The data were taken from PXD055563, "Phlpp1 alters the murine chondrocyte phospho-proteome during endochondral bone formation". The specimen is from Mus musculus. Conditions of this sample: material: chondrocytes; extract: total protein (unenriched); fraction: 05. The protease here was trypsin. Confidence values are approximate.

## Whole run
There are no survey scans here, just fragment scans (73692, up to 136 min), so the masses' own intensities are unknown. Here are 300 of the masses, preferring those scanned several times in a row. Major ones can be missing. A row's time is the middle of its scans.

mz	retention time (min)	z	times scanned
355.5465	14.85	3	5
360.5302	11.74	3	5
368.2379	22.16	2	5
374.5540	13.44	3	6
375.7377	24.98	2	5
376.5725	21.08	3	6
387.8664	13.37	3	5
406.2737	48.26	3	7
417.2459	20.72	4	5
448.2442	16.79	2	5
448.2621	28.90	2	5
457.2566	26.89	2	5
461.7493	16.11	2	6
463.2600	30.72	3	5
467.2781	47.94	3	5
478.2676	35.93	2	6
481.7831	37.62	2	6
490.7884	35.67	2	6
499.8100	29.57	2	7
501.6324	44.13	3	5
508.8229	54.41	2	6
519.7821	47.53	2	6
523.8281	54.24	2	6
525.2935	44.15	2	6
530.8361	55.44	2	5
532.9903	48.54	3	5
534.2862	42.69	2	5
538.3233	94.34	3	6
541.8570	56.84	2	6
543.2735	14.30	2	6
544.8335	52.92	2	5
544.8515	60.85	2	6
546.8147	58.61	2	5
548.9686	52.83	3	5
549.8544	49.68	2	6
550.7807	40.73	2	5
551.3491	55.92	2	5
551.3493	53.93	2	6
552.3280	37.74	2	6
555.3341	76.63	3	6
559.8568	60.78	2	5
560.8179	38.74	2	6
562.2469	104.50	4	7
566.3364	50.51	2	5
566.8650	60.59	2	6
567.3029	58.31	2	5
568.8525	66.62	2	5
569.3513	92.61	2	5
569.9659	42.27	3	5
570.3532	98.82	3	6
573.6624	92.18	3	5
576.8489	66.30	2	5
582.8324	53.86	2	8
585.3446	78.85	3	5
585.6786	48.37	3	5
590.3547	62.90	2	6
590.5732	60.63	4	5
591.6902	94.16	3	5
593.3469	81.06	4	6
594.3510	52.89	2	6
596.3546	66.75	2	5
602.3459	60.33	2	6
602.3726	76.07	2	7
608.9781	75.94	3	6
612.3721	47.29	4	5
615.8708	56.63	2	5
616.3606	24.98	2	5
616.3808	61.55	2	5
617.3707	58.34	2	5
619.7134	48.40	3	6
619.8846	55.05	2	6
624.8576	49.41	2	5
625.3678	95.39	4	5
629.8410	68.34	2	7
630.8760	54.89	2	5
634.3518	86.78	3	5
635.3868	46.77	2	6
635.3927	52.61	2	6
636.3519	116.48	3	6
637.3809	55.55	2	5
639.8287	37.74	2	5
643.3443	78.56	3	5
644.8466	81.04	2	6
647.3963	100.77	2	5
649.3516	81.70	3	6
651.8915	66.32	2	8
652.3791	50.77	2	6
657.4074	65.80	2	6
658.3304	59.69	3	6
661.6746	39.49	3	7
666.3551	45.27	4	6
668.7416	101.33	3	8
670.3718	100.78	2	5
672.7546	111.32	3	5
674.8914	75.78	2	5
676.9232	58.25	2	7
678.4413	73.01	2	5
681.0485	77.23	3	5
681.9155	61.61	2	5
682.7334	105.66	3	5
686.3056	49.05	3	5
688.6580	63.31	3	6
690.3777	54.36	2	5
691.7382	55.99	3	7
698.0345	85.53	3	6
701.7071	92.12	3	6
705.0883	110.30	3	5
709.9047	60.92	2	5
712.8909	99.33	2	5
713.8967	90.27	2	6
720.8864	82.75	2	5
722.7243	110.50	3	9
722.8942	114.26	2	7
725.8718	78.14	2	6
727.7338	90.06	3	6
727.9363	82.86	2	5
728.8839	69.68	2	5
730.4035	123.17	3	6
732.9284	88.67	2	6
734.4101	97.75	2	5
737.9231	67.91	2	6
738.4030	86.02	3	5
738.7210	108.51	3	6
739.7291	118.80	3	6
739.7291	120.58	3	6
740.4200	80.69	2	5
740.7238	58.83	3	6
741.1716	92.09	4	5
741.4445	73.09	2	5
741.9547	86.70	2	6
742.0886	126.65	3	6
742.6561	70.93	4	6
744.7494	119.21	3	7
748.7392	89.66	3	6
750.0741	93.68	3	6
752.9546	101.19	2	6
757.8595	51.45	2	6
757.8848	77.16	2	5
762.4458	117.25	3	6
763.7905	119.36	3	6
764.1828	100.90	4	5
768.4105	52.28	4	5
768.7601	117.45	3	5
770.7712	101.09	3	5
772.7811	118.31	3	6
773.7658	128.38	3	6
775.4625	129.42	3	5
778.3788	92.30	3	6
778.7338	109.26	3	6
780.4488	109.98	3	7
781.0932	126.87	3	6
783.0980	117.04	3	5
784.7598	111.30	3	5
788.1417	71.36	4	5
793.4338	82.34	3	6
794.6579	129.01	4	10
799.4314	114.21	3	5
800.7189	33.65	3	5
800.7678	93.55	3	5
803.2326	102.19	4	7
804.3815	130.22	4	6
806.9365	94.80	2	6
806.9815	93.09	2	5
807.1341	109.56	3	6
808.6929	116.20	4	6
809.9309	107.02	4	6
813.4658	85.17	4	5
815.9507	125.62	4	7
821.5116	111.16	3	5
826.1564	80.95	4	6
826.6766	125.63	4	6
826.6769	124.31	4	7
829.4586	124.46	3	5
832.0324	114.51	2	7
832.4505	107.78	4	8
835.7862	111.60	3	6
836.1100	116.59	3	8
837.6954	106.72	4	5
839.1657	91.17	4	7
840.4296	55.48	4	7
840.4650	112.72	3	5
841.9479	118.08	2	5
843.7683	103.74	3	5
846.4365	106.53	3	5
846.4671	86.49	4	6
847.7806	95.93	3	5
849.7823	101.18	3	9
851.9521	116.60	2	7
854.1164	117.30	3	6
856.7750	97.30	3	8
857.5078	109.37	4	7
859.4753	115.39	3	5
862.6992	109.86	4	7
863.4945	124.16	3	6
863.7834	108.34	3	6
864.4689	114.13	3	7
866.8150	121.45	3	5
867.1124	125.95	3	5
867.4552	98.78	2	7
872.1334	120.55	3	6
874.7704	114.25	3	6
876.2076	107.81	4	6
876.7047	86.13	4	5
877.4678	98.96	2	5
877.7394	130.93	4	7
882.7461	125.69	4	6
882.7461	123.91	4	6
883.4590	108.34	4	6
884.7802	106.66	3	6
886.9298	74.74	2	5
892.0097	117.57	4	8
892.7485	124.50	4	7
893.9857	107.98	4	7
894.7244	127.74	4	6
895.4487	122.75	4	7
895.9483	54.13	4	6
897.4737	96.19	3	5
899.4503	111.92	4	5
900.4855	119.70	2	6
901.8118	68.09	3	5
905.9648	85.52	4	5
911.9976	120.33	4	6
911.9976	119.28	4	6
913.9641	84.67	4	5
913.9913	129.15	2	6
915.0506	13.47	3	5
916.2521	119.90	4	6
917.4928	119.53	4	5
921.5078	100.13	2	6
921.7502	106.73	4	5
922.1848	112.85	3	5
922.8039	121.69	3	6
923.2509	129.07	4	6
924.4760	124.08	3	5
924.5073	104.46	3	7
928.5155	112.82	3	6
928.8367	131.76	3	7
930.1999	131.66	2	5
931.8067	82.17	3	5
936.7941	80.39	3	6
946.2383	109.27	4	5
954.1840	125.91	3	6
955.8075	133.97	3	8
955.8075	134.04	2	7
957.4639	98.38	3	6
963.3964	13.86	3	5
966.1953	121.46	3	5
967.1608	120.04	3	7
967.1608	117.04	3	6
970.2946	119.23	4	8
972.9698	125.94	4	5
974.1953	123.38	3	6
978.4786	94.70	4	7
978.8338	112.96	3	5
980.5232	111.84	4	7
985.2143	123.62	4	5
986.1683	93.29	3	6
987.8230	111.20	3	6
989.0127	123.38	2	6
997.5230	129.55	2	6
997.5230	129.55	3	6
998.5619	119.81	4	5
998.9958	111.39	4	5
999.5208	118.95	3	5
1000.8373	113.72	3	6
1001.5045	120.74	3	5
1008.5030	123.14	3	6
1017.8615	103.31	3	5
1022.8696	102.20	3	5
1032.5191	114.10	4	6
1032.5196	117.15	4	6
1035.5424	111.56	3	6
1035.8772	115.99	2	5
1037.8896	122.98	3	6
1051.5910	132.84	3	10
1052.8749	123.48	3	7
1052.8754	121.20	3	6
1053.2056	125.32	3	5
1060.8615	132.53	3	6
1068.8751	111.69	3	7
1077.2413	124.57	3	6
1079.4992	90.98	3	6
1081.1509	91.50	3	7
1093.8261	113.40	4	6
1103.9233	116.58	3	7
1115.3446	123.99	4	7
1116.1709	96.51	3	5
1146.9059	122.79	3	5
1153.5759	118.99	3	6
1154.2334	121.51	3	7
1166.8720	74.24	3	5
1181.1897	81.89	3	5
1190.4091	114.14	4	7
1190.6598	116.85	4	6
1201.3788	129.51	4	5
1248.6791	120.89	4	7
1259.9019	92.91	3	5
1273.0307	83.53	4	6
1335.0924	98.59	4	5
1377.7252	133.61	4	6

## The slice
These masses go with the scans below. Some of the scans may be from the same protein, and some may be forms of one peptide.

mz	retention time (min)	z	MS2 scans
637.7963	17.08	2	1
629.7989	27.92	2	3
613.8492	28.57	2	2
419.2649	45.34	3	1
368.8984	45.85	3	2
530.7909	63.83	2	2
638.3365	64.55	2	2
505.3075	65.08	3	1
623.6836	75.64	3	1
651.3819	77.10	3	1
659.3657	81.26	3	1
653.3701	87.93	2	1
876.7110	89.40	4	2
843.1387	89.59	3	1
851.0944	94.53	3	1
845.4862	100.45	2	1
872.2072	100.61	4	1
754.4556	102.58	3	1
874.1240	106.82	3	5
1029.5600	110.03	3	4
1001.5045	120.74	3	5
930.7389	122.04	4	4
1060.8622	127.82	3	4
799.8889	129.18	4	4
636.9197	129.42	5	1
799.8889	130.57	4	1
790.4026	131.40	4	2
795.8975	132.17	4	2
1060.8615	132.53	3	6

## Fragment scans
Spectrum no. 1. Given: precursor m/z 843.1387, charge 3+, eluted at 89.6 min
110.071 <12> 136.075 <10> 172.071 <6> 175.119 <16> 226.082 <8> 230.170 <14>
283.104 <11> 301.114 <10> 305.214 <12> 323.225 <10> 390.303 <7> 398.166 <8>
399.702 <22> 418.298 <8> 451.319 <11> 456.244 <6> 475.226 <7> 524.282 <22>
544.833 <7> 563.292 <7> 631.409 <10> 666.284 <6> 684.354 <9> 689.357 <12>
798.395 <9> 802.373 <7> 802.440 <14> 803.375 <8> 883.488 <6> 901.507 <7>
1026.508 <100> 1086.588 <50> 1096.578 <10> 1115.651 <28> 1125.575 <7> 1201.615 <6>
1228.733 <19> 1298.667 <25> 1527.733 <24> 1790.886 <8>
Peptide: [+304.2071]-K[+304.2071]SYELPDGQVITIGNER, probability 0.99
Assigned peaks: imm. Y = 136.075, y1 = 175.119, internal-DGQ = 301.114, intact tag = 305.214, internal-PDGQ = 398.166, y4 = 475.226, y6 = 689.357, y7 = 802.440, y8 = 901.507, y10 = 1086.588, y11 = 1201.615, y12 = 1298.667, y16 = 1790.886

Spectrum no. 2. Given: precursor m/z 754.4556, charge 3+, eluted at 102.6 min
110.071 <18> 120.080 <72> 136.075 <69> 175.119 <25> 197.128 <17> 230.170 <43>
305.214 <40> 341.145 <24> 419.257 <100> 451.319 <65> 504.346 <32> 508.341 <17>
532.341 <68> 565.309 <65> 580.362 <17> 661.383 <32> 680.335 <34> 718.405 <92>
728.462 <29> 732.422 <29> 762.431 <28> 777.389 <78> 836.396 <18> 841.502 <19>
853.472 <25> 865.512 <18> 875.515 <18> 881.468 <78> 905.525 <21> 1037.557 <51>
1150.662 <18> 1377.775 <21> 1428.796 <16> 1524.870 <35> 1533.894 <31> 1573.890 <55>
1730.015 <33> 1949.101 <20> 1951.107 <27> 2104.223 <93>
Peptide: [+304.2071]-NLPVPVYLRPLDEK[+304.2071], probability 0.90
Assigned peaks: imm. Y = 136.075, intact tag = 305.214, b1 = 419.257, y1 = 451.319, a2 = 504.346, b2 = 532.341, y2 = 580.362, b4 = 728.462, b12++ = 841.502, y12++ = 865.512, y5 = 905.525, y10 = 1533.894, y12 = 1730.015

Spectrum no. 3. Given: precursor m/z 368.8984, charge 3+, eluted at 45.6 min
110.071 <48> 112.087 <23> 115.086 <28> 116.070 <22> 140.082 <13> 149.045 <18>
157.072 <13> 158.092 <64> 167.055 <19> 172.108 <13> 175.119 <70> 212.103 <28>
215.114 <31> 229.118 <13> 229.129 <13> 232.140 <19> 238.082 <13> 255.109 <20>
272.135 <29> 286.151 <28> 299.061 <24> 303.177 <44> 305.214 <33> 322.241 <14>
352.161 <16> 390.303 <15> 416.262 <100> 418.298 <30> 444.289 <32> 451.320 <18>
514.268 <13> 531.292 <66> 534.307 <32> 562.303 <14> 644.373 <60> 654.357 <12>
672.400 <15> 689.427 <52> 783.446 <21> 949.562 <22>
Peptide: [+304.2071]-RLDLAGR, probability 0.55 or [+304.2071]-RLDIAGR, probability 0.20 or [+304.2071]-RIDIAGR, probability 0.20
These differ only by I and L, which have the same mass.
Assigned peaks (best match): imm. R-NH3 = 112.087, y1-NH3 = 158.092, y1 = 175.119, y2-NH3 = 215.114, internal-LD = 229.118, y2 = 232.140, y3-NH3 = 286.151, y3 = 303.177, intact tag = 305.214, y4 = 416.262, y5 = 531.292, y6 = 644.373, b3-NH3 = 672.400, b3 = 689.427

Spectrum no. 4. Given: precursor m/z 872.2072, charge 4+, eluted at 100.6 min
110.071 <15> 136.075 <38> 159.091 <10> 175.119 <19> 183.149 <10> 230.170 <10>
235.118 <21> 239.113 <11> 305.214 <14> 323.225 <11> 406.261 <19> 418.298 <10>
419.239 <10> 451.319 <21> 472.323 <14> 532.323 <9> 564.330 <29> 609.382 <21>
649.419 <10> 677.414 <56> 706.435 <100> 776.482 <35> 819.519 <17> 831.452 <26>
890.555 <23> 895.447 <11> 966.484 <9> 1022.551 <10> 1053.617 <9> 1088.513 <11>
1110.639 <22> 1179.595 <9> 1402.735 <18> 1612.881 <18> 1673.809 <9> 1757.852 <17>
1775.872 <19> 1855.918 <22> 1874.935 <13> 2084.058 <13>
Peptide: [+304.2071]-TTGIVM[+15.9949]D[-18.0106]SGDGVTHTVPIYEGYALPHAILR, probability 0.25 or [+304.2071]-TTGIVM[+15.9949]DSGD[-18.0106]GVTHTVPIYEGYALPHAILR, probability 0.25 or [+304.2071]-TTGIVM[+15.9949]DS[-18.0106]GDGVTHTVPIYEGYALPHAILR, probability 0.15 or [+304.2071]-TTGIVM[+15.9949]DSGDGVT[-18.0106]HTVPIYEGYALPHAILR, probability 0.10
These differ only in where the modification sits.
Assigned peaks (best match): imm. H = 110.071, imm. Y = 136.075, y1 = 175.119, internal-PH = 235.118, internal-TH = 239.113, intact tag = 305.214, b1 = 406.261, internal-ALPH = 419.239, y4 = 472.323, internal-PHAIL = 532.323, b3 = 564.330, y5 = 609.382, a4 = 649.419, b4 = 677.414, y6 = 706.435, b5 = 776.482, y7 = 819.519, y8 = 890.555, y9 = 1053.617, y10 = 1110.639, y12 = 1402.735, y14 = 1612.881, b14 = 1673.809, b16-H2O = 1855.918, b18 = 2084.058

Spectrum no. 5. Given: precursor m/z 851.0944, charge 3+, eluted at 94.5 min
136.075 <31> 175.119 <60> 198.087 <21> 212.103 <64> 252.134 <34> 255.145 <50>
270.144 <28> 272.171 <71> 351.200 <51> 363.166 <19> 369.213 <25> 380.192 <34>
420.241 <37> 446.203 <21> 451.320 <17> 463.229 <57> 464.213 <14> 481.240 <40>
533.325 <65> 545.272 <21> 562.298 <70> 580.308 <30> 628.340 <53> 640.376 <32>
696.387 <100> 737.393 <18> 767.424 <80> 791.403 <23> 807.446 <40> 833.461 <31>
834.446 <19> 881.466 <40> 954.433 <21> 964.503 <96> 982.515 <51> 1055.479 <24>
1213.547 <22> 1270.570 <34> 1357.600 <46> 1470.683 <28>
Peptide: [+304.2071]-DLYANTVLSGGTTM[+31.9898]YPGIADR, probability 0.45 or [+304.2071]-DLYANTVLSGGTTM[+31.9898]YPGLADR, probability 0.45
These differ only by I and L, which have the same mass.
Assigned peaks (best match): imm. Y = 136.075, y1 = 175.119, b1 = 420.241, b2 = 533.325, y6 = 628.340, b3 = 696.387, b4 = 767.424, y7 = 791.403, b5 = 881.466, y8 = 954.433, b6-H2O = 964.503, b6 = 982.515, y9 = 1055.479, y11 = 1213.547, y12 = 1270.570, y13 = 1357.600, y14 = 1470.683

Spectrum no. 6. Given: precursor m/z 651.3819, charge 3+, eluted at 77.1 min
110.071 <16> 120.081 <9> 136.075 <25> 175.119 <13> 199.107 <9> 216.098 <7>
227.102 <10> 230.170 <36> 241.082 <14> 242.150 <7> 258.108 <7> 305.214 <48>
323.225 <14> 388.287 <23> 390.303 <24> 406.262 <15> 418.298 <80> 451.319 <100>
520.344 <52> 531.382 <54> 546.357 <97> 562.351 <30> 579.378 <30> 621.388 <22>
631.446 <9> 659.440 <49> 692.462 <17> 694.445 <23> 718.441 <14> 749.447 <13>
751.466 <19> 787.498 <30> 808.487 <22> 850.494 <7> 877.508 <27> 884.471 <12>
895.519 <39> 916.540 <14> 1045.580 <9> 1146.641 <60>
Peptide: [+304.2071]-LQLQEESQLQK[+304.2071], probability 0.99
Assigned peaks: internal-SQ = 216.098, internal-QL = 242.150, internal-QE = 258.108, intact tag = 305.214, a1 = 390.303, b1 = 418.298, y1 = 451.319, b2 = 546.357, y2-NH3 = 562.351, y2 = 579.378, a3 = 631.446, b3 = 659.440, y3 = 692.462, b4 = 787.498, b5 = 916.540, b6 = 1045.580

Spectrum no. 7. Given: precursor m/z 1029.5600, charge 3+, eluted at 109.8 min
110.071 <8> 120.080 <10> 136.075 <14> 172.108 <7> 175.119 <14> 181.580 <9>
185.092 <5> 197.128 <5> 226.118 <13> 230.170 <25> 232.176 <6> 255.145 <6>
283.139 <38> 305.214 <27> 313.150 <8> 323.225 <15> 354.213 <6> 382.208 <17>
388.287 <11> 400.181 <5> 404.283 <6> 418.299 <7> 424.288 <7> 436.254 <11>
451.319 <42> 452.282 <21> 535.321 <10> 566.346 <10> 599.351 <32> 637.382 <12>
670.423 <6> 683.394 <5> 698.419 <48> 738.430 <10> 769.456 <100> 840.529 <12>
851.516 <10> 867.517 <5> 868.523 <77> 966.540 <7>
Peptide: [+304.2071]-FFVAVPGQVISPQSSSGGADLTADK[+304.2071], probability 0.90
Assigned peaks: imm. F = 120.080, internal-SP = 185.092, internal-VP = 197.128, internal-PQ = 226.118, internal-PGQ = 283.139, intact tag = 305.214, internal-SPQ = 313.150, internal-VPGQ = 382.208, internal-SPQS = 400.181, a1 = 424.288, y1 = 451.319, b1 = 452.282, y2 = 566.346, b2 = 599.351, y3 = 637.382, a3 = 670.423, b3 = 698.419, y4 = 738.430, b4 = 769.456, a5 = 840.529, y5 = 851.516, b5 = 868.523, y6 = 966.540

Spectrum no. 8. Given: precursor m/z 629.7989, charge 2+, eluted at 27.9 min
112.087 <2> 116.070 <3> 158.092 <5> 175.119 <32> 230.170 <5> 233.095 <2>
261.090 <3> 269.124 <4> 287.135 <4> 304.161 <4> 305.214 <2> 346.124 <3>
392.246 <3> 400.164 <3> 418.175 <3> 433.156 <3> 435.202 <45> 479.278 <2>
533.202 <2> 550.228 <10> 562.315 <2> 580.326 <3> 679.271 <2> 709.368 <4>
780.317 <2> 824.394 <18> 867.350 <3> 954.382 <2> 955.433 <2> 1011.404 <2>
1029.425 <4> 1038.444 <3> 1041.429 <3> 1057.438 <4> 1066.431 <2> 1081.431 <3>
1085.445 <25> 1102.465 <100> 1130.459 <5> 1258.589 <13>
Peptide: [+304.2071]-SSTEDMER, probability 0.99
Assigned peaks: imm. R-NH3 = 112.087, y1-NH3 = 158.092, y1 = 175.119, internal-ME-CO = 233.095, internal-ME = 261.090, y2-NH3 = 287.135, y2 = 304.161, intact tag = 305.214, internal-TED = 346.124, b1 = 392.246, y3-NH3 = 418.175, internal-STED = 433.156, y3 = 435.202, b2 = 479.278, y4-NH3 = 533.202, y4 = 550.228, b3-H2O = 562.315, b3 = 580.326, y5 = 679.271, b4 = 709.368, y6 = 780.317, b5 = 824.394, y7 = 867.350, b6 = 955.433, precursor = 1258.589

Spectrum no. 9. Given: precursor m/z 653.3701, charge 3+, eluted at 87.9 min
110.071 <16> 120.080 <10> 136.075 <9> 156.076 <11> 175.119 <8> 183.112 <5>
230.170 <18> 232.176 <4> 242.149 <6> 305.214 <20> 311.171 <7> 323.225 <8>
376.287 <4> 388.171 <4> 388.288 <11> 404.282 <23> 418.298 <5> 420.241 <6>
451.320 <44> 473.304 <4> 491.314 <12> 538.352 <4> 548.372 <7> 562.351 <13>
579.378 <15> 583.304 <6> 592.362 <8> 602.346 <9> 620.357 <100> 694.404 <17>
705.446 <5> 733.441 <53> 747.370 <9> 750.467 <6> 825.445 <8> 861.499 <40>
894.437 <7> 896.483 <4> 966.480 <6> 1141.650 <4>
Peptide: [+304.2071]-VSELQLSAMDQK[+304.2071] with an M+1 precursor, probability 0.99
Assigned peaks: internal-LQ = 242.149, intact tag = 305.214, a1 = 376.287, b1 = 404.282, y1 = 451.320, b2-H2O = 473.304, b2 = 491.314, y2-NH3 = 562.351, y2 = 579.378, a3 = 592.362, b3-H2O = 602.346, b3 = 620.357, y3 = 694.404, a4 = 705.446, b4 = 733.441, y4 = 825.445, b5 = 861.499, y5 = 896.483, y6-NH3 = 966.480

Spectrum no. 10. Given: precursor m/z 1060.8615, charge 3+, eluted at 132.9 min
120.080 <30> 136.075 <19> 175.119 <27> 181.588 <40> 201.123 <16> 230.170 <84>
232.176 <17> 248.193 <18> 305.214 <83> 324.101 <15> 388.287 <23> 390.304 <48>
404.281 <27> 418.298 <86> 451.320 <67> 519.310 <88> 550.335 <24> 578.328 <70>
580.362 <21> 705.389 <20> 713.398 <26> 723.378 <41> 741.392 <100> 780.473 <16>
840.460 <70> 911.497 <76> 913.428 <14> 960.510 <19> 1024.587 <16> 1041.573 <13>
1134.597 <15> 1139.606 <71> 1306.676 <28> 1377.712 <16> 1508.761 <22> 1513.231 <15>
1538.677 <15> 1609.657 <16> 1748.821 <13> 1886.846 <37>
Peptide: no confident match

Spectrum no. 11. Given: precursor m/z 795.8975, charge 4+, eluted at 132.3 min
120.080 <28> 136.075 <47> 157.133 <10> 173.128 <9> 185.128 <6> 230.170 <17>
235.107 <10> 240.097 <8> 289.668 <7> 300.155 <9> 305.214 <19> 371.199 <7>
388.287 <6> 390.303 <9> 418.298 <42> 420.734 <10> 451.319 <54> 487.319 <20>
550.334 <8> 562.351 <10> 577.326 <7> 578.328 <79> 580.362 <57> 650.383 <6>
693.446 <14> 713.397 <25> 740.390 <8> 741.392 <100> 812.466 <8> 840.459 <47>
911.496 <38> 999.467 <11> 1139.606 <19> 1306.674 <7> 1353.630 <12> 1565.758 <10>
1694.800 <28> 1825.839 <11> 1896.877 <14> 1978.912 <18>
Peptide: [+304.2071]-LC[+57.0215]YVALDFEQEMATAASSSSLEK[+304.2071] with a sodium ion in place of a proton (+21.982 Da) (unlocalised), probability 0.90
Assigned peaks: imm. F = 120.080, imm. Y = 136.075, internal-AL-CO = 157.133, internal-AL = 185.128, intact tag = 305.214, a1 = 390.303, b1 = 418.298, y1 = 451.319, a2 = 550.334, y2-H2O = 562.351, b2 = 578.328, y2 = 580.362, y3 = 693.446, a3 = 713.397, b3 = 741.392, a4 = 812.466, b4 = 840.459, b5 = 911.496, b10 = 1565.758, b11 = 1694.800, b12 = 1825.839, b13 = 1896.877

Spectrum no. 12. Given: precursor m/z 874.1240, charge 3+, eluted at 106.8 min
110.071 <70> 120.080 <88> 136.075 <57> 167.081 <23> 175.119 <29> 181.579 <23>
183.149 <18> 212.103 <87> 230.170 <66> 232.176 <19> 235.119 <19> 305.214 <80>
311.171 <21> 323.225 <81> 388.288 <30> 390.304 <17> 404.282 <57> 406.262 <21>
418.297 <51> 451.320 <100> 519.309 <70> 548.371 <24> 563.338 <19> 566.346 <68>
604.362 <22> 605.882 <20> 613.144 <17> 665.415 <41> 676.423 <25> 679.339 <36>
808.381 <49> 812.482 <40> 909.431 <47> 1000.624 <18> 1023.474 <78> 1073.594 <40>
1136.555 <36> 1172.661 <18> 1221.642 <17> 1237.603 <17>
Peptide: [+304.2071]-VDC[+57.0215]ETNLTPNVGGFFVDK[+304.2071], probability 0.99
Assigned peaks: imm. F = 120.080, internal-PN = 212.103, intact tag = 305.214, internal-PNV = 311.171, b1 = 404.282, y1 = 451.320, b2 = 519.309, y2 = 566.346, y3 = 665.415, b3 = 679.339, b4 = 808.381, y4 = 812.482, b5 = 909.431, b6 = 1023.474, y7 = 1073.594, b7 = 1136.555, y8 = 1172.661, b8 = 1237.603

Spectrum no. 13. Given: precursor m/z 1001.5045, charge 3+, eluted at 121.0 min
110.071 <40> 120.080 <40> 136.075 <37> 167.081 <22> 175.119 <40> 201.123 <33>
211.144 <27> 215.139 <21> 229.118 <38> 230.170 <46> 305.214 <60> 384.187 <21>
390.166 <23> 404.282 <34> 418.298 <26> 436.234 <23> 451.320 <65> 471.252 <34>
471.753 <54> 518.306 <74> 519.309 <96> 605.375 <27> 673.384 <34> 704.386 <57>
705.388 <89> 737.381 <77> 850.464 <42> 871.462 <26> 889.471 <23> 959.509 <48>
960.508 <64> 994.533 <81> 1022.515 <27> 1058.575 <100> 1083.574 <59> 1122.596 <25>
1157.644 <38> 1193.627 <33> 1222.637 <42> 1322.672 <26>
Peptide: [+304.2071]-GM[+15.9949]LDIGDESLTDLEAQPYEAVFLR, probability 0.90
Assigned peaks: imm. F = 120.080, imm. Y = 136.075, y1 = 175.119, intact tag = 305.214, internal-PYE = 390.166, y5 = 605.375, b4-CH4SO = 673.384, b4 = 737.381, b5 = 850.464, b6-H2O = 889.471, y8 = 994.533, b7 = 1022.515, y9 = 1122.596, y10 = 1193.627, y11 = 1322.672

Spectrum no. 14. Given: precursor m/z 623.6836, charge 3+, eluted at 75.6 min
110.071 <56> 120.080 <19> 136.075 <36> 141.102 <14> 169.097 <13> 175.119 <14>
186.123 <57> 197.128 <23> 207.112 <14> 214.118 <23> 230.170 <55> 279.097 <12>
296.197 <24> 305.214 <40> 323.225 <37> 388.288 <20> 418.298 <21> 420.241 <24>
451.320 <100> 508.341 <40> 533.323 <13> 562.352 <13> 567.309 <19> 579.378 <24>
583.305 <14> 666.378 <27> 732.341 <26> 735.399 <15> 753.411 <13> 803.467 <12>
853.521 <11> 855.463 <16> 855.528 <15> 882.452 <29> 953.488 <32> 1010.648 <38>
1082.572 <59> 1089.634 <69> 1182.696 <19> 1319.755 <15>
Peptide: [+304.2071]-DFVSEAISHQK[+304.2071], probability 0.99
Assigned peaks: imm. H = 110.071, imm. F = 120.080, intact tag = 305.214, b1 = 420.241, y1 = 451.320, y2-NH3 = 562.352, b2 = 567.309, y2 = 579.378, b3 = 666.378, b4-H2O = 735.399, b4 = 753.411, y4 = 803.467, b5 = 882.452, b6 = 953.488

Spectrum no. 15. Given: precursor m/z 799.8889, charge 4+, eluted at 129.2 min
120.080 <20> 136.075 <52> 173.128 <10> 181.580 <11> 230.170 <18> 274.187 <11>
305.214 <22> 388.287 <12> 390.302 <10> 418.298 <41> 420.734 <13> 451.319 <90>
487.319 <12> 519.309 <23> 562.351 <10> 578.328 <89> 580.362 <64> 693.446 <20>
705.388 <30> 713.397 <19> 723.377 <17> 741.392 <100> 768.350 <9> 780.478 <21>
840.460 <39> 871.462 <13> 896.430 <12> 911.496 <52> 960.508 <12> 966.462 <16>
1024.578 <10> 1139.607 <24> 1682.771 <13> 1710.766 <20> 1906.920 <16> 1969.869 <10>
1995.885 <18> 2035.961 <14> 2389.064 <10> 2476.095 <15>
Compared with scan 11, this peptide measures about 15.97 Da heavier. Recurring here: scan 11's b1, b2, b3, b4, b5, y1, y2 and y3. Moved by the same mass: scan 11's b11 to 1710.766.
Peptide: [+304.2071]-LC[+57.0215]YVALDFEQEMATAASSSSLEK[+304.2071] and a calcium ion in place of two protons (+37.947 Da), position not fixed by the fragments, probability 0.90
Assigned peaks: imm. F = 120.080, imm. Y = 136.075, intact tag = 305.214, a1 = 390.302, b1 = 418.298, y1 = 451.319, y2-H2O = 562.351, b2 = 578.328, y2 = 580.362, y3 = 693.446, a3 = 713.397, b3-H2O = 723.377, b3 = 741.392, y4 = 780.478, b4 = 840.460, b5 = 911.496, b6 = 1024.578, b7 = 1139.607, a11 = 1682.771, b11 = 1710.766, b14-H2O = 1995.885

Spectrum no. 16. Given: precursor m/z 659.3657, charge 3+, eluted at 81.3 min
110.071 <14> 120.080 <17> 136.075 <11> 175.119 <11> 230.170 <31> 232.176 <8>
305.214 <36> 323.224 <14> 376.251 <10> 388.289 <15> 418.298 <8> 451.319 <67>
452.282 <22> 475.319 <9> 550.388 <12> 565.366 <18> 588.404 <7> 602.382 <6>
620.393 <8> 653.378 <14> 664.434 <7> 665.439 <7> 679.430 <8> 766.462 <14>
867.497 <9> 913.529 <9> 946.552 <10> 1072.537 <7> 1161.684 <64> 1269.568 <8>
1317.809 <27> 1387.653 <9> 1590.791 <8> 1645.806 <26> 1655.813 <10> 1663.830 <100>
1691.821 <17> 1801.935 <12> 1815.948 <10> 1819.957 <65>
Peptide: [+304.2071]-ALEEANTELEVK[+304.2071] with a sodium ion in place of a proton (+21.982 Da) (unlocalised), probability 0.40
Assigned peaks: intact tag = 305.214, b1 = 376.251, y1 = 451.319, y2 = 550.388, y3 = 679.430

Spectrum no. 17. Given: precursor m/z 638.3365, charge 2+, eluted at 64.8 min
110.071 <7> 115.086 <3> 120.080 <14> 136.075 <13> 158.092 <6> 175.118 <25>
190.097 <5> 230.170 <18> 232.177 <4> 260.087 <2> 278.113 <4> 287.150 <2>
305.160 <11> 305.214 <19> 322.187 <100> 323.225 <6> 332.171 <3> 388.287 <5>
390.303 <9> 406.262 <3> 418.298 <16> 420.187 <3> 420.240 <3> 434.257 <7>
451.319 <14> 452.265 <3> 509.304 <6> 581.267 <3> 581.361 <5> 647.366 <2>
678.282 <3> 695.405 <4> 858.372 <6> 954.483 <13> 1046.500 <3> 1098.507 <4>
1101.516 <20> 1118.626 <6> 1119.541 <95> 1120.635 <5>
Peptide: [+304.2071]-LYNSGDFR, probability 0.99
Assigned peaks: imm. F = 120.080, imm. Y = 136.075, y1-NH3 = 158.092, y1 = 175.118, internal-SGD = 260.087, internal-YN = 278.113, y2-NH3 = 305.160, intact tag = 305.214, y2 = 322.187, a1 = 390.303, b1 = 418.298, y3-NH3 = 420.187, y5 = 581.267, b2 = 581.361, y6-NH3 = 678.282, b3 = 695.405, y7 = 858.372, b6 = 954.483

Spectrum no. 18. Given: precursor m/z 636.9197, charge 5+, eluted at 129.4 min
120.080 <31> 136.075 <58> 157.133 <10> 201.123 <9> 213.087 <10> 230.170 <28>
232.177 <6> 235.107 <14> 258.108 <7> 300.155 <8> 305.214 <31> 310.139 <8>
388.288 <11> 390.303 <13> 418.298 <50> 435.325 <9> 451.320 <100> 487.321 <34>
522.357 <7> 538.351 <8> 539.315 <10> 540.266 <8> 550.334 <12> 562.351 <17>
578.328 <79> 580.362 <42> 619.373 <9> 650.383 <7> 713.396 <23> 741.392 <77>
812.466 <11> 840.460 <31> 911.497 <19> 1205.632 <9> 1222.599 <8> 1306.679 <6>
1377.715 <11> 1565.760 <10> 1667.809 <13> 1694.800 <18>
Peptide: [+304.2071]-LC[+57.0215]YVALDFEQEMATAASSSSLEK[+304.2071], carrying a sodium ion in place of a proton (+21.982 Da) at an undetermined site, probability 0.40
Assigned peaks: imm. F = 120.080, imm. Y = 136.075, internal-SL = 201.123, internal-QE = 258.108, internal-ALD = 300.155, intact tag = 305.214, a1 = 390.303, b1 = 418.298, y1 = 451.320, a2 = 550.334, y2-H2O = 562.351, b2 = 578.328, y2 = 580.362, a3 = 713.396, b3 = 741.392, a4 = 812.466, b4 = 840.460, b5 = 911.497, b10 = 1565.760, b11 = 1694.800

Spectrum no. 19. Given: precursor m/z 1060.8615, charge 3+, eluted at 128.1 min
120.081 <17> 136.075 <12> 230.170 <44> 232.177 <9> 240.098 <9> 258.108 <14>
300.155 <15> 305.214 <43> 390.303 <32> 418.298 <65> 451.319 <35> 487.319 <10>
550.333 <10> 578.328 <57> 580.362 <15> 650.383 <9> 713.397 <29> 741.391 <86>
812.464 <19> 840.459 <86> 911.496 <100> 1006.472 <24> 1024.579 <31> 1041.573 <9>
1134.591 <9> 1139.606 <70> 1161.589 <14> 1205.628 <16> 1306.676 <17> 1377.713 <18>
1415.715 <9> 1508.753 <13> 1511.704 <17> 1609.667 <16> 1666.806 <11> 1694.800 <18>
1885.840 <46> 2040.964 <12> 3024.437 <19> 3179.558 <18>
Peptide: no confident match

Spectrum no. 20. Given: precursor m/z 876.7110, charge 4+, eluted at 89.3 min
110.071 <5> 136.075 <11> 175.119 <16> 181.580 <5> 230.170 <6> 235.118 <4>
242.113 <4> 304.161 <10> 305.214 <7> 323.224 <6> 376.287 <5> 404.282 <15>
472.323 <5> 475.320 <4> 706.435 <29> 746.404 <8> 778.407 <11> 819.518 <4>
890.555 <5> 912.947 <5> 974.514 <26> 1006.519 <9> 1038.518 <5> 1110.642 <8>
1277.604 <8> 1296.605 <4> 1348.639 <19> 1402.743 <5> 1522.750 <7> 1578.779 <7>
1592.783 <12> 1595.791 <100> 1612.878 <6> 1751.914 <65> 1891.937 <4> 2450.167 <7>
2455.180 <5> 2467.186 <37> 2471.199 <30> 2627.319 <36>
Peptide: [+304.2071]-TTGIVM[+15.9949]DSGDGVTHTVPIYEGYALPHAILR, probability 0.90
Assigned peaks: imm. H = 110.071, imm. Y = 136.075, y1 = 175.119, intact tag = 305.214, y4 = 472.323, y6 = 706.435, y7 = 819.518, y8 = 890.555, y10 = 1110.642, y12 = 1402.743, y14 = 1612.878, b16 = 1891.937
Apparently also in the isolation window: [+304.2071]-VAGMDVELTVEER [z=2] - y2 = 304.161, b2 = 475.320, y6 = 746.404, b5 = 778.407, y8 = 974.514, b7 = 1006.519, y11 = 1277.604, y12 = 1348.639

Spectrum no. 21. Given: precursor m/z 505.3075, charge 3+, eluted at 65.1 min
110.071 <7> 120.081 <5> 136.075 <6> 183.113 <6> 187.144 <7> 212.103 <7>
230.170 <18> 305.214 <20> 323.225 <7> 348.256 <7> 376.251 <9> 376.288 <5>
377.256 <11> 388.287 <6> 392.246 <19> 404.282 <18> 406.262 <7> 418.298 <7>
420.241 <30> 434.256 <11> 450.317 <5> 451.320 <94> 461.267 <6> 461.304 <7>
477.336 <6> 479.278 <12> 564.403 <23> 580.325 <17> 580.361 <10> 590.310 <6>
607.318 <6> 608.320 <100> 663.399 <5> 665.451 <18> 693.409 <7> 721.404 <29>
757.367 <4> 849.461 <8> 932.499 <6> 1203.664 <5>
Peptide: [+304.2071]-SSELQTIK[+304.2071], probability 0.99
Assigned peaks: intact tag = 305.214, b1 = 392.246, y1 = 451.320, b2-H2O = 461.267, b2 = 479.278, y2 = 564.403, a3 = 580.325, b3-H2O = 590.310, b3 = 608.320, y3 = 665.451, a4 = 693.409, b4 = 721.404, b5 = 849.461, b6-H2O = 932.499

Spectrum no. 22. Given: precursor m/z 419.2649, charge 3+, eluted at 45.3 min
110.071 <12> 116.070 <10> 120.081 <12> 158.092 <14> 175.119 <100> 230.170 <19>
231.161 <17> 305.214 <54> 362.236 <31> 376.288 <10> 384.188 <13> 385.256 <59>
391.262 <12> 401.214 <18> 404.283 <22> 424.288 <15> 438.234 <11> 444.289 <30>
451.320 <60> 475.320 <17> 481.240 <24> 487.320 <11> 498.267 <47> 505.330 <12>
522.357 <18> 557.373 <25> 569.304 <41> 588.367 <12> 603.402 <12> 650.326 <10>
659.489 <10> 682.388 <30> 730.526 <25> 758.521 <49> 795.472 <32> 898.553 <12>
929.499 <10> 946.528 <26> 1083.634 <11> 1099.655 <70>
Peptide: [+304.2071]-RIIAPPER, probability 0.99
Assigned peaks: y1-NH3 = 158.092, y1 = 175.119, b1++ = 231.161, intact tag = 305.214, y3-NH3 = 384.188, y3 = 401.214, y4-NH3 = 481.240, y4 = 498.267, b2-NH3 = 557.373, y5 = 569.304, a3 = 659.489, y6 = 682.388, a4 = 730.526, b4 = 758.521, y7 = 795.472

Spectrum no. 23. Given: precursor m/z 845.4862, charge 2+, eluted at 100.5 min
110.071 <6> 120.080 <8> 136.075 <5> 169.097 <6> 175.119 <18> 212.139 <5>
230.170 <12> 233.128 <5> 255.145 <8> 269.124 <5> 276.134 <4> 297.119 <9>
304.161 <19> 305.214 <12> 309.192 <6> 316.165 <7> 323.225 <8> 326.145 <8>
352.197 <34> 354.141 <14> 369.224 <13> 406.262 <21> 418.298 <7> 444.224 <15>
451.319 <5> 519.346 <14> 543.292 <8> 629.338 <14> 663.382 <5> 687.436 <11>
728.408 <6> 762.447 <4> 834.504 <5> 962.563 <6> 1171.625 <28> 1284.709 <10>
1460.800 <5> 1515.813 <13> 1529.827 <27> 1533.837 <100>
Peptide: [+304.2071]-TLPAFQVPYPPR, probability 0.99
Assigned peaks: imm. F = 120.080, imm. Y = 136.075, y1 = 175.119, y2-NH3 = 255.145, intact tag = 305.214, internal-PAF = 316.165, y3-NH3 = 352.197, y3 = 369.224, b1 = 406.262, internal-PAFQ = 444.224, b2 = 519.346, internal-PAFQV = 543.292, y5 = 629.338, b4 = 687.436, y6 = 728.408, b5 = 834.504, b6 = 962.563, y10 = 1171.625, y11 = 1284.709

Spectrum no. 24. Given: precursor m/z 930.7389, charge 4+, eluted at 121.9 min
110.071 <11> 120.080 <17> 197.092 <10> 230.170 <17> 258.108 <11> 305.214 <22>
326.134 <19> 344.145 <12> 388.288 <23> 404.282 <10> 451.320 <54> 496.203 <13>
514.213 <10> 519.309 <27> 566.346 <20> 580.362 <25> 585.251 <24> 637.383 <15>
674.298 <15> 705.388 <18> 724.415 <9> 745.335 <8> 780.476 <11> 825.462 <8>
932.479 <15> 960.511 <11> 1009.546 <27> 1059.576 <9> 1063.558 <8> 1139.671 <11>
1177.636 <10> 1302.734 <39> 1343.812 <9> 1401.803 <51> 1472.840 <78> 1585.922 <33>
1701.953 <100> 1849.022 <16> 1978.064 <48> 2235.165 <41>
Relative to scan 15, the neutral mass is about 523.40 Da heavier. Recurring here: that scan's y1, y2 and y4.
Peptide: [+304.2071]-EK[+304.2071]LC[+57.0215]YVALDFEQEMATAASSSSLEK[+304.2071], probability 0.90
Assigned peaks: imm. F = 120.080, intact tag = 305.214, y1 = 451.320, y2 = 580.362, y4 = 780.476, b4 = 1139.671, b5 = 1302.734, b6 = 1401.803, b7 = 1472.840, b8 = 1585.922

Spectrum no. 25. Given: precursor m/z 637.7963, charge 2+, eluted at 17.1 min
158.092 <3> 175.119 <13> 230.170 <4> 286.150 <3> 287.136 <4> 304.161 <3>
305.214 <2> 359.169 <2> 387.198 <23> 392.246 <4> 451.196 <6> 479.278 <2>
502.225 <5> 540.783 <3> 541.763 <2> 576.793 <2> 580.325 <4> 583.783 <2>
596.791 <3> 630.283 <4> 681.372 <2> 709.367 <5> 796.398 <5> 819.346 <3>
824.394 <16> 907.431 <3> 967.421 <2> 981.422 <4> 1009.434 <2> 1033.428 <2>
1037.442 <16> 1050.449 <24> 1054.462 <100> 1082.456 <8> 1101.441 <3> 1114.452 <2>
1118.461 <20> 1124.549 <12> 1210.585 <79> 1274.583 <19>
Relative to scan 8, this peptide measures about 15.99 Da heavier. Recurring here: that scan's b1, b2, b3, b4, b5, y1 and y2. Shifted by that mass: that scan's y3 to 451.196.
Peptide: [+304.2071]-SSTEDM[+15.9949]ER, probability 0.99
Assigned peaks: y1-NH3 = 158.092, y1 = 175.119, y2-H2O = 286.150, y2-NH3 = 287.136, y2 = 304.161, intact tag = 305.214, y3-CH4SO = 387.198, b1 = 392.246, y3 = 451.196, b2 = 479.278, y4-CH4SO = 502.225, b3 = 580.325, a4 = 681.372, b4 = 709.367, a5 = 796.398, y7-CH4SO = 819.346, b5 = 824.394, b6-CH4SO = 907.431, b7-H2O = 1082.456, precursor = 1274.583

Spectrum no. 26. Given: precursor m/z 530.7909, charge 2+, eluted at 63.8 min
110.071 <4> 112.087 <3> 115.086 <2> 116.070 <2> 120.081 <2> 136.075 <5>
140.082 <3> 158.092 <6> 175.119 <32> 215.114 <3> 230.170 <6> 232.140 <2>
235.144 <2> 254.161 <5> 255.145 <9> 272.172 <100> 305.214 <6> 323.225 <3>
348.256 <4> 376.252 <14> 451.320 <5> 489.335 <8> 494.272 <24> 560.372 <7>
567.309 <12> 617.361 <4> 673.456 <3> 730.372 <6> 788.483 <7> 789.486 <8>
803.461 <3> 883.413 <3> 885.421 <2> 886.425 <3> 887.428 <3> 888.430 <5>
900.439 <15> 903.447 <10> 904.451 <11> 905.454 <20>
Peptide: no peptide assigned

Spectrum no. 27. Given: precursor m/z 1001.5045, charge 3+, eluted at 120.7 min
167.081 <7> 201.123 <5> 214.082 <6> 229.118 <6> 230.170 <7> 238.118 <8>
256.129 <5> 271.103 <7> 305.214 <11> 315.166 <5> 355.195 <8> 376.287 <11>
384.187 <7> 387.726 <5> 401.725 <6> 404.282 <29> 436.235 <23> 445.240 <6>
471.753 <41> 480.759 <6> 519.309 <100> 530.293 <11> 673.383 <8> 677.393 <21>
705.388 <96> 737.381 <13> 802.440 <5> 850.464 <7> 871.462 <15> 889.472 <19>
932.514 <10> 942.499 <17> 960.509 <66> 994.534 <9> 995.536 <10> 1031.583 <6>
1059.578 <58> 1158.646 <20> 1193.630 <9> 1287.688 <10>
The same precursor as scan 13 and at about the same time. The peaks in common include scan 13's b4, b5, y8 and y10.
Peptide: [+304.2071]-GM[+15.9949]LDIGDESLTDLEAQPYEAVFLR, probability 0.60
Assigned peaks: intact tag = 305.214, b4-CH4SO = 673.383, b4 = 737.381, b5 = 850.464, b6-H2O = 889.472, y8 = 994.534, y8 13C = 995.536, y10 = 1193.630

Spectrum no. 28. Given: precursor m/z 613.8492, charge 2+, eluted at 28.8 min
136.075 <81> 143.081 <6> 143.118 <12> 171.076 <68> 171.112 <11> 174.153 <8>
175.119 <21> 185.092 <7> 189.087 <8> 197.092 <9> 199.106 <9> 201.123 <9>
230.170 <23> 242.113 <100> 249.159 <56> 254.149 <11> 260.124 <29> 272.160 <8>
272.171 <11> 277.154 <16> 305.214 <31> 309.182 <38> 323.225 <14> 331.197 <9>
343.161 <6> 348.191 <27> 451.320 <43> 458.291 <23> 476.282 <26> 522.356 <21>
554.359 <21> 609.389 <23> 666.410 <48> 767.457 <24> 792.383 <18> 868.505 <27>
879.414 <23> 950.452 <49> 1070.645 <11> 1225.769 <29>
Peptide: STAVTTGSAK[+304.2071], probability 0.99
Assigned peaks: b2-H2O = 171.076, b2 = 189.087, b3-H2O = 242.113, internal-TAV-H2O = 254.149, b3 = 260.124, internal-TAV = 272.160, intact tag = 305.214, y1 = 451.320, y2 = 522.356, y3 = 609.389, y4 = 666.410, y5 = 767.457, y6 = 868.505

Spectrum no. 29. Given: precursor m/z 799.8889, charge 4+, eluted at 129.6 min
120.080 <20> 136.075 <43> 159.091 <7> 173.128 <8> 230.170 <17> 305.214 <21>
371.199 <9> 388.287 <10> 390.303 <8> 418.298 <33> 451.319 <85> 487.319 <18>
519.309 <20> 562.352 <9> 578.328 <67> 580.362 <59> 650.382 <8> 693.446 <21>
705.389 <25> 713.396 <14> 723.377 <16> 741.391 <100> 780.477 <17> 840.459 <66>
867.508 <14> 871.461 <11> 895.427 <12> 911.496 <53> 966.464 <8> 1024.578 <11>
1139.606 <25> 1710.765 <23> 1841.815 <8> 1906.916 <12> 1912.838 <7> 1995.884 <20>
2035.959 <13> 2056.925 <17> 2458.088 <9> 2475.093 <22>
The same precursor as scan 15 and at about the same time. A modification may sit on another residue here, which would move the fragments between the two sites. Recurring here: scan 15's b5, b6, b7, b11, y1, y2, y3 and y4.
Peptide: [+304.2071]-LC[+57.0215]YVALDFEQEMATAASSSSLEK[+304.2071] + a calcium ion in place of two protons (+37.947 Da) (site open), probability 0.90
Assigned peaks: imm. F = 120.080, imm. Y = 136.075, intact tag = 305.214, a1 = 390.303, b1 = 418.298, y1 = 451.319, y2-H2O = 562.352, b2 = 578.328, y2 = 580.362, y3 = 693.446, a3 = 713.396, b3-H2O = 723.377, b3 = 741.391, y4 = 780.477, b4 = 840.459, y5 = 867.508, b5 = 911.496, b6 = 1024.578, b7 = 1139.606, b11 = 1710.765, b12 = 1841.815, b13 = 1912.838, b14-H2O = 1995.884

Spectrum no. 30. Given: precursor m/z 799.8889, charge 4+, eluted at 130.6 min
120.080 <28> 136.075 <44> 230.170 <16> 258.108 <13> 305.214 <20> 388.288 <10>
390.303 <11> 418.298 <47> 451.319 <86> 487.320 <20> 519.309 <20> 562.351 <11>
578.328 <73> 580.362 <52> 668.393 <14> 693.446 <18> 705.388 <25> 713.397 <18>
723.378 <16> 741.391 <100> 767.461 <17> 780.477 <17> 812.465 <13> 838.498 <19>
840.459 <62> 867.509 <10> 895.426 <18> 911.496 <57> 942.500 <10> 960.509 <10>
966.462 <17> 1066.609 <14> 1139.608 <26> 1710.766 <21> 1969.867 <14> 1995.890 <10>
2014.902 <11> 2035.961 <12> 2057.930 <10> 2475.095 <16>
The same precursor as scan 15. Shared peaks include scan 15's b4, b5, b7, b11, y1, y2, y3 and y4.
Peptide: [+304.2071]-LC[+57.0215]YVALDFEQEMATAASSSSLEK[+304.2071] with a calcium ion in place of two protons (+37.947 Da) (unlocalised), probability 0.90
Assigned peaks: imm. F = 120.080, imm. Y = 136.075, internal-QE = 258.108, intact tag = 305.214, a1 = 390.303, b1 = 418.298, y1 = 451.319, y2-H2O = 562.351, b2 = 578.328, y2 = 580.362, y3 = 693.446, a3 = 713.397, b3-H2O = 723.378, b3 = 741.391, y4 = 780.477, a4 = 812.465, b4 = 840.459, y5 = 867.509, b5 = 911.496, b7 = 1139.608, b11 = 1710.766, b14-H2O = 1995.890, y16 = 2057.930

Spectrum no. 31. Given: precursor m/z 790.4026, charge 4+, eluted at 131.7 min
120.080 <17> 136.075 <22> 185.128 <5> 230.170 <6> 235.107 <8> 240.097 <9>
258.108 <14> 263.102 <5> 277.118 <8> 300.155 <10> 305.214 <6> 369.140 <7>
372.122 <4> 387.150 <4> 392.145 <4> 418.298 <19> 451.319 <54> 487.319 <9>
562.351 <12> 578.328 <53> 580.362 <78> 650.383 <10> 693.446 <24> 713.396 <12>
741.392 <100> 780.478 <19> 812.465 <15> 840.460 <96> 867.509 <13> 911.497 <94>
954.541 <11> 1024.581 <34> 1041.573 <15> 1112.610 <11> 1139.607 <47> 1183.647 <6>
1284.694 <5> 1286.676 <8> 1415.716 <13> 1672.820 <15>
Relative to scan 11, the neutral mass is about 21.98 Da lighter. Recurring here: that scan's b1, b2, b3, b4, b5, y1, y2 and y3. Shifted by that mass: scan 11's b11 to 1672.820.
Peptide: [+304.2071]-LC[+57.0215]YVALDFEQEMATAASSSSLEK[+304.2071], probability 0.99
Assigned peaks: imm. F = 120.080, imm. Y = 136.075, internal-AL = 185.128, internal-DF-CO = 235.107, internal-EQ-H2O = 240.097, internal-EQ = 258.108, internal-DF = 263.102, internal-FE = 277.118, internal-ALD = 300.155, intact tag = 305.214, internal-EQE-H2O = 369.140, internal-EQE = 387.150, internal-DFE = 392.145, b1 = 418.298, y1 = 451.319, y2-H2O = 562.351, b2 = 578.328, y2 = 580.362, y3 = 693.446, a3 = 713.396, b3 = 741.392, y4 = 780.478, a4 = 812.465, b4 = 840.460, y5 = 867.509, b5 = 911.497, y6 = 954.541, b6 = 1024.581, y7 = 1041.573, y8 = 1112.610, b7 = 1139.607, y9 = 1183.647, y10 = 1284.694, b8 = 1286.676, b9 = 1415.716, b11 = 1672.820

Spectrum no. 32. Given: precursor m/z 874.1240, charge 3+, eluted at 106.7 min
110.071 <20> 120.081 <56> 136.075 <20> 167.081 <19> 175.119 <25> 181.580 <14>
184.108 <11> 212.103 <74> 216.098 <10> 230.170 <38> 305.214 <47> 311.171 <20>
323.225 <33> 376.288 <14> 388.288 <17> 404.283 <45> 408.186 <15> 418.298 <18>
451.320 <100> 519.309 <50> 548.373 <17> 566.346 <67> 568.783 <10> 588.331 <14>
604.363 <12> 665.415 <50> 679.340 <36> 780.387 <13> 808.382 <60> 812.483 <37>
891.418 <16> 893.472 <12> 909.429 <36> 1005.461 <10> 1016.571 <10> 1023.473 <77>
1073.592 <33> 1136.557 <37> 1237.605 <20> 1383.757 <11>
The same precursor as scan 12 and at about the same time. The peaks in common include scan 12's b6, b7, b8, y1, y2, y3, y4 and y7.
Peptide: [+304.2071]-VDC[+57.0215]ETNLTPNVGGFFVDK[+304.2071], probability 0.99
Assigned peaks: imm. F = 120.081, internal-PN-CO = 184.108, internal-PN = 212.103, internal-TN = 216.098, intact tag = 305.214, internal-PNV = 311.171, a1 = 376.288, b1 = 404.283, y1 = 451.320, b2 = 519.309, y2 = 566.346, y3 = 665.415, b3 = 679.340, a4 = 780.387, b4 = 808.382, y4 = 812.483, b5-H2O = 891.418, b5 = 909.429, b6-H2O = 1005.461, y6 = 1016.571, b6 = 1023.473, y7 = 1073.592, b7 = 1136.557, b8 = 1237.605, y10 = 1383.757

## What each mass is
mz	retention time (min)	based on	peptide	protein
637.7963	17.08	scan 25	[+304.2071]-SSTEDM[+15.9949]ER	P3h4
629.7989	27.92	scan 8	[+304.2071]-SSTEDMER	P3h4
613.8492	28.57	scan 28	STAVTTGSAK[+304.2071]	Raly
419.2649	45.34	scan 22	[+304.2071]-RIIAPPER	a variant or close relative of Actg1
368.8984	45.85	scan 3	[+304.2071]-RLDLAGR (I or L uncertain)	Actg1 (or a close relative)
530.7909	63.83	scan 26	unknown	-
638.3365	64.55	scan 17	[+304.2071]-LYNSGDFR	P3h4
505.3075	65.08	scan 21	[+304.2071]-SSELQTIK[+304.2071]	Raly
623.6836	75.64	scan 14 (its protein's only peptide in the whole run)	[+304.2071]-DFVSEAISHQK[+304.2071]	Nsun4 (rests on one peptide)
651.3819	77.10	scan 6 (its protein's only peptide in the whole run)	[+304.2071]-LQLQEESQLQK[+304.2071]	Hsdl2 (rests on one peptide)
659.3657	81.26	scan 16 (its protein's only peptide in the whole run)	[+304.2071]-ALEEANTELEVK[+304.2071] plus a sodium ion in place of a proton (+21.982 Da), site not determined (only a guess)	Krt14 (or a close relative), a contaminant, if the peptide is right (rests on one peptide)
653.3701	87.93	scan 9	[+304.2071]-VSELQLSAMDQK[+304.2071] with an M+1 precursor	Mad1l1
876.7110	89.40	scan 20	[+304.2071]-TTGIVM[+15.9949]DSGDGVTHTVPIYEGYALPHAILR	Actg1 (or a close relative)
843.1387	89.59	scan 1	[+304.2071]-K[+304.2071]SYELPDGQVITIGNER	Actg1 (or a close relative)
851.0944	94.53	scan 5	[+304.2071]-DLYANTVLSGGTTM[+31.9898]YPGIADR (I or L uncertain)	Actg1 (or a close relative)
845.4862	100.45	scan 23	[+304.2071]-TLPAFQVPYPPR	P3h4
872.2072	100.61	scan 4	[+304.2071]-TTGIVM[+15.9949]D[-18.0106]SGDGVTHTVPIYEGYALPHAILR (only a guess)	Actg1 (or a close relative), if the peptide is right
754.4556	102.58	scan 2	[+304.2071]-NLPVPVYLRPLDEK[+304.2071]	Spag9
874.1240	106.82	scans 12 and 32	[+304.2071]-VDC[+57.0215]ETNLTPNVGGFFVDK[+304.2071]	P3h4
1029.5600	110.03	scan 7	[+304.2071]-FFVAVPGQVISPQSSSGGADLTADK[+304.2071]	Spag9
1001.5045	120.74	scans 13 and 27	[+304.2071]-GM[+15.9949]LDIGDESLTDLEAQPYEAVFLR	P3h4
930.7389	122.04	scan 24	[+304.2071]-EK[+304.2071]LC[+57.0215]YVALDFEQEMATAASSSSLEK[+304.2071]	Actg1 (or a close relative)
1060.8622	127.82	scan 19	unknown	-
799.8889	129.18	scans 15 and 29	[+304.2071]-LC[+57.0215]YVALDFEQEMATAASSSSLEK[+304.2071] and a calcium ion in place of two protons (+37.947 Da), position not fixed by the fragments	Actg1 (or a close relative)
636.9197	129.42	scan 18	[+304.2071]-LC[+57.0215]YVALDFEQEMATAASSSSLEK[+304.2071] + a sodium ion in place of a proton (+21.982 Da) (site open) (only a guess)	Actg1 (or a close relative), if the peptide is right
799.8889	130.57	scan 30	[+304.2071]-LC[+57.0215]YVALDFEQEMATAASSSSLEK[+304.2071] with a calcium ion in place of two protons (+37.947 Da); the site is not settled	Actg1 (or a close relative)
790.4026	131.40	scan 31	[+304.2071]-LC[+57.0215]YVALDFEQEMATAASSSSLEK[+304.2071]	Actg1 (or a close relative)
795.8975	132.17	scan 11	[+304.2071]-LC[+57.0215]YVALDFEQEMATAASSSSLEK[+304.2071], carrying a sodium ion in place of a proton (+21.982 Da) at an undetermined site	Actg1 (or a close relative)
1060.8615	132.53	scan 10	unknown	-

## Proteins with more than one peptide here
- Scans 1, 3, 5, 11, 15, 20, 22, 24, 29, 30 and 31: 7 peptides of Actin, cytoplasmic 2 (Actg1, P63260) or of its close relatives. Scans 4 and 18 may belong here too.
- Scans 2 and 7: 2 peptides of C-Jun-amino-terminal kinase-interacting protein 4 (Spag9, Q58A65). These scans cover residues 668-681 and 1228-1252 of its 1321 residues.
- Scans 8, 12, 13, 17, 23, 25 and 32: 5 peptides of Endoplasmic reticulum protein SC65 (P3h4, Q8K2B0). These scans cover residues 128-139, 193-216, 220-235 and 279-296 of its 443 residues. Scan 27 may belong here too.
- Scans 21 and 28: 2 peptides of RNA-binding protein Raly (Raly, Q64012). These scans cover residues 170-179 and 184-191 of its 312 residues.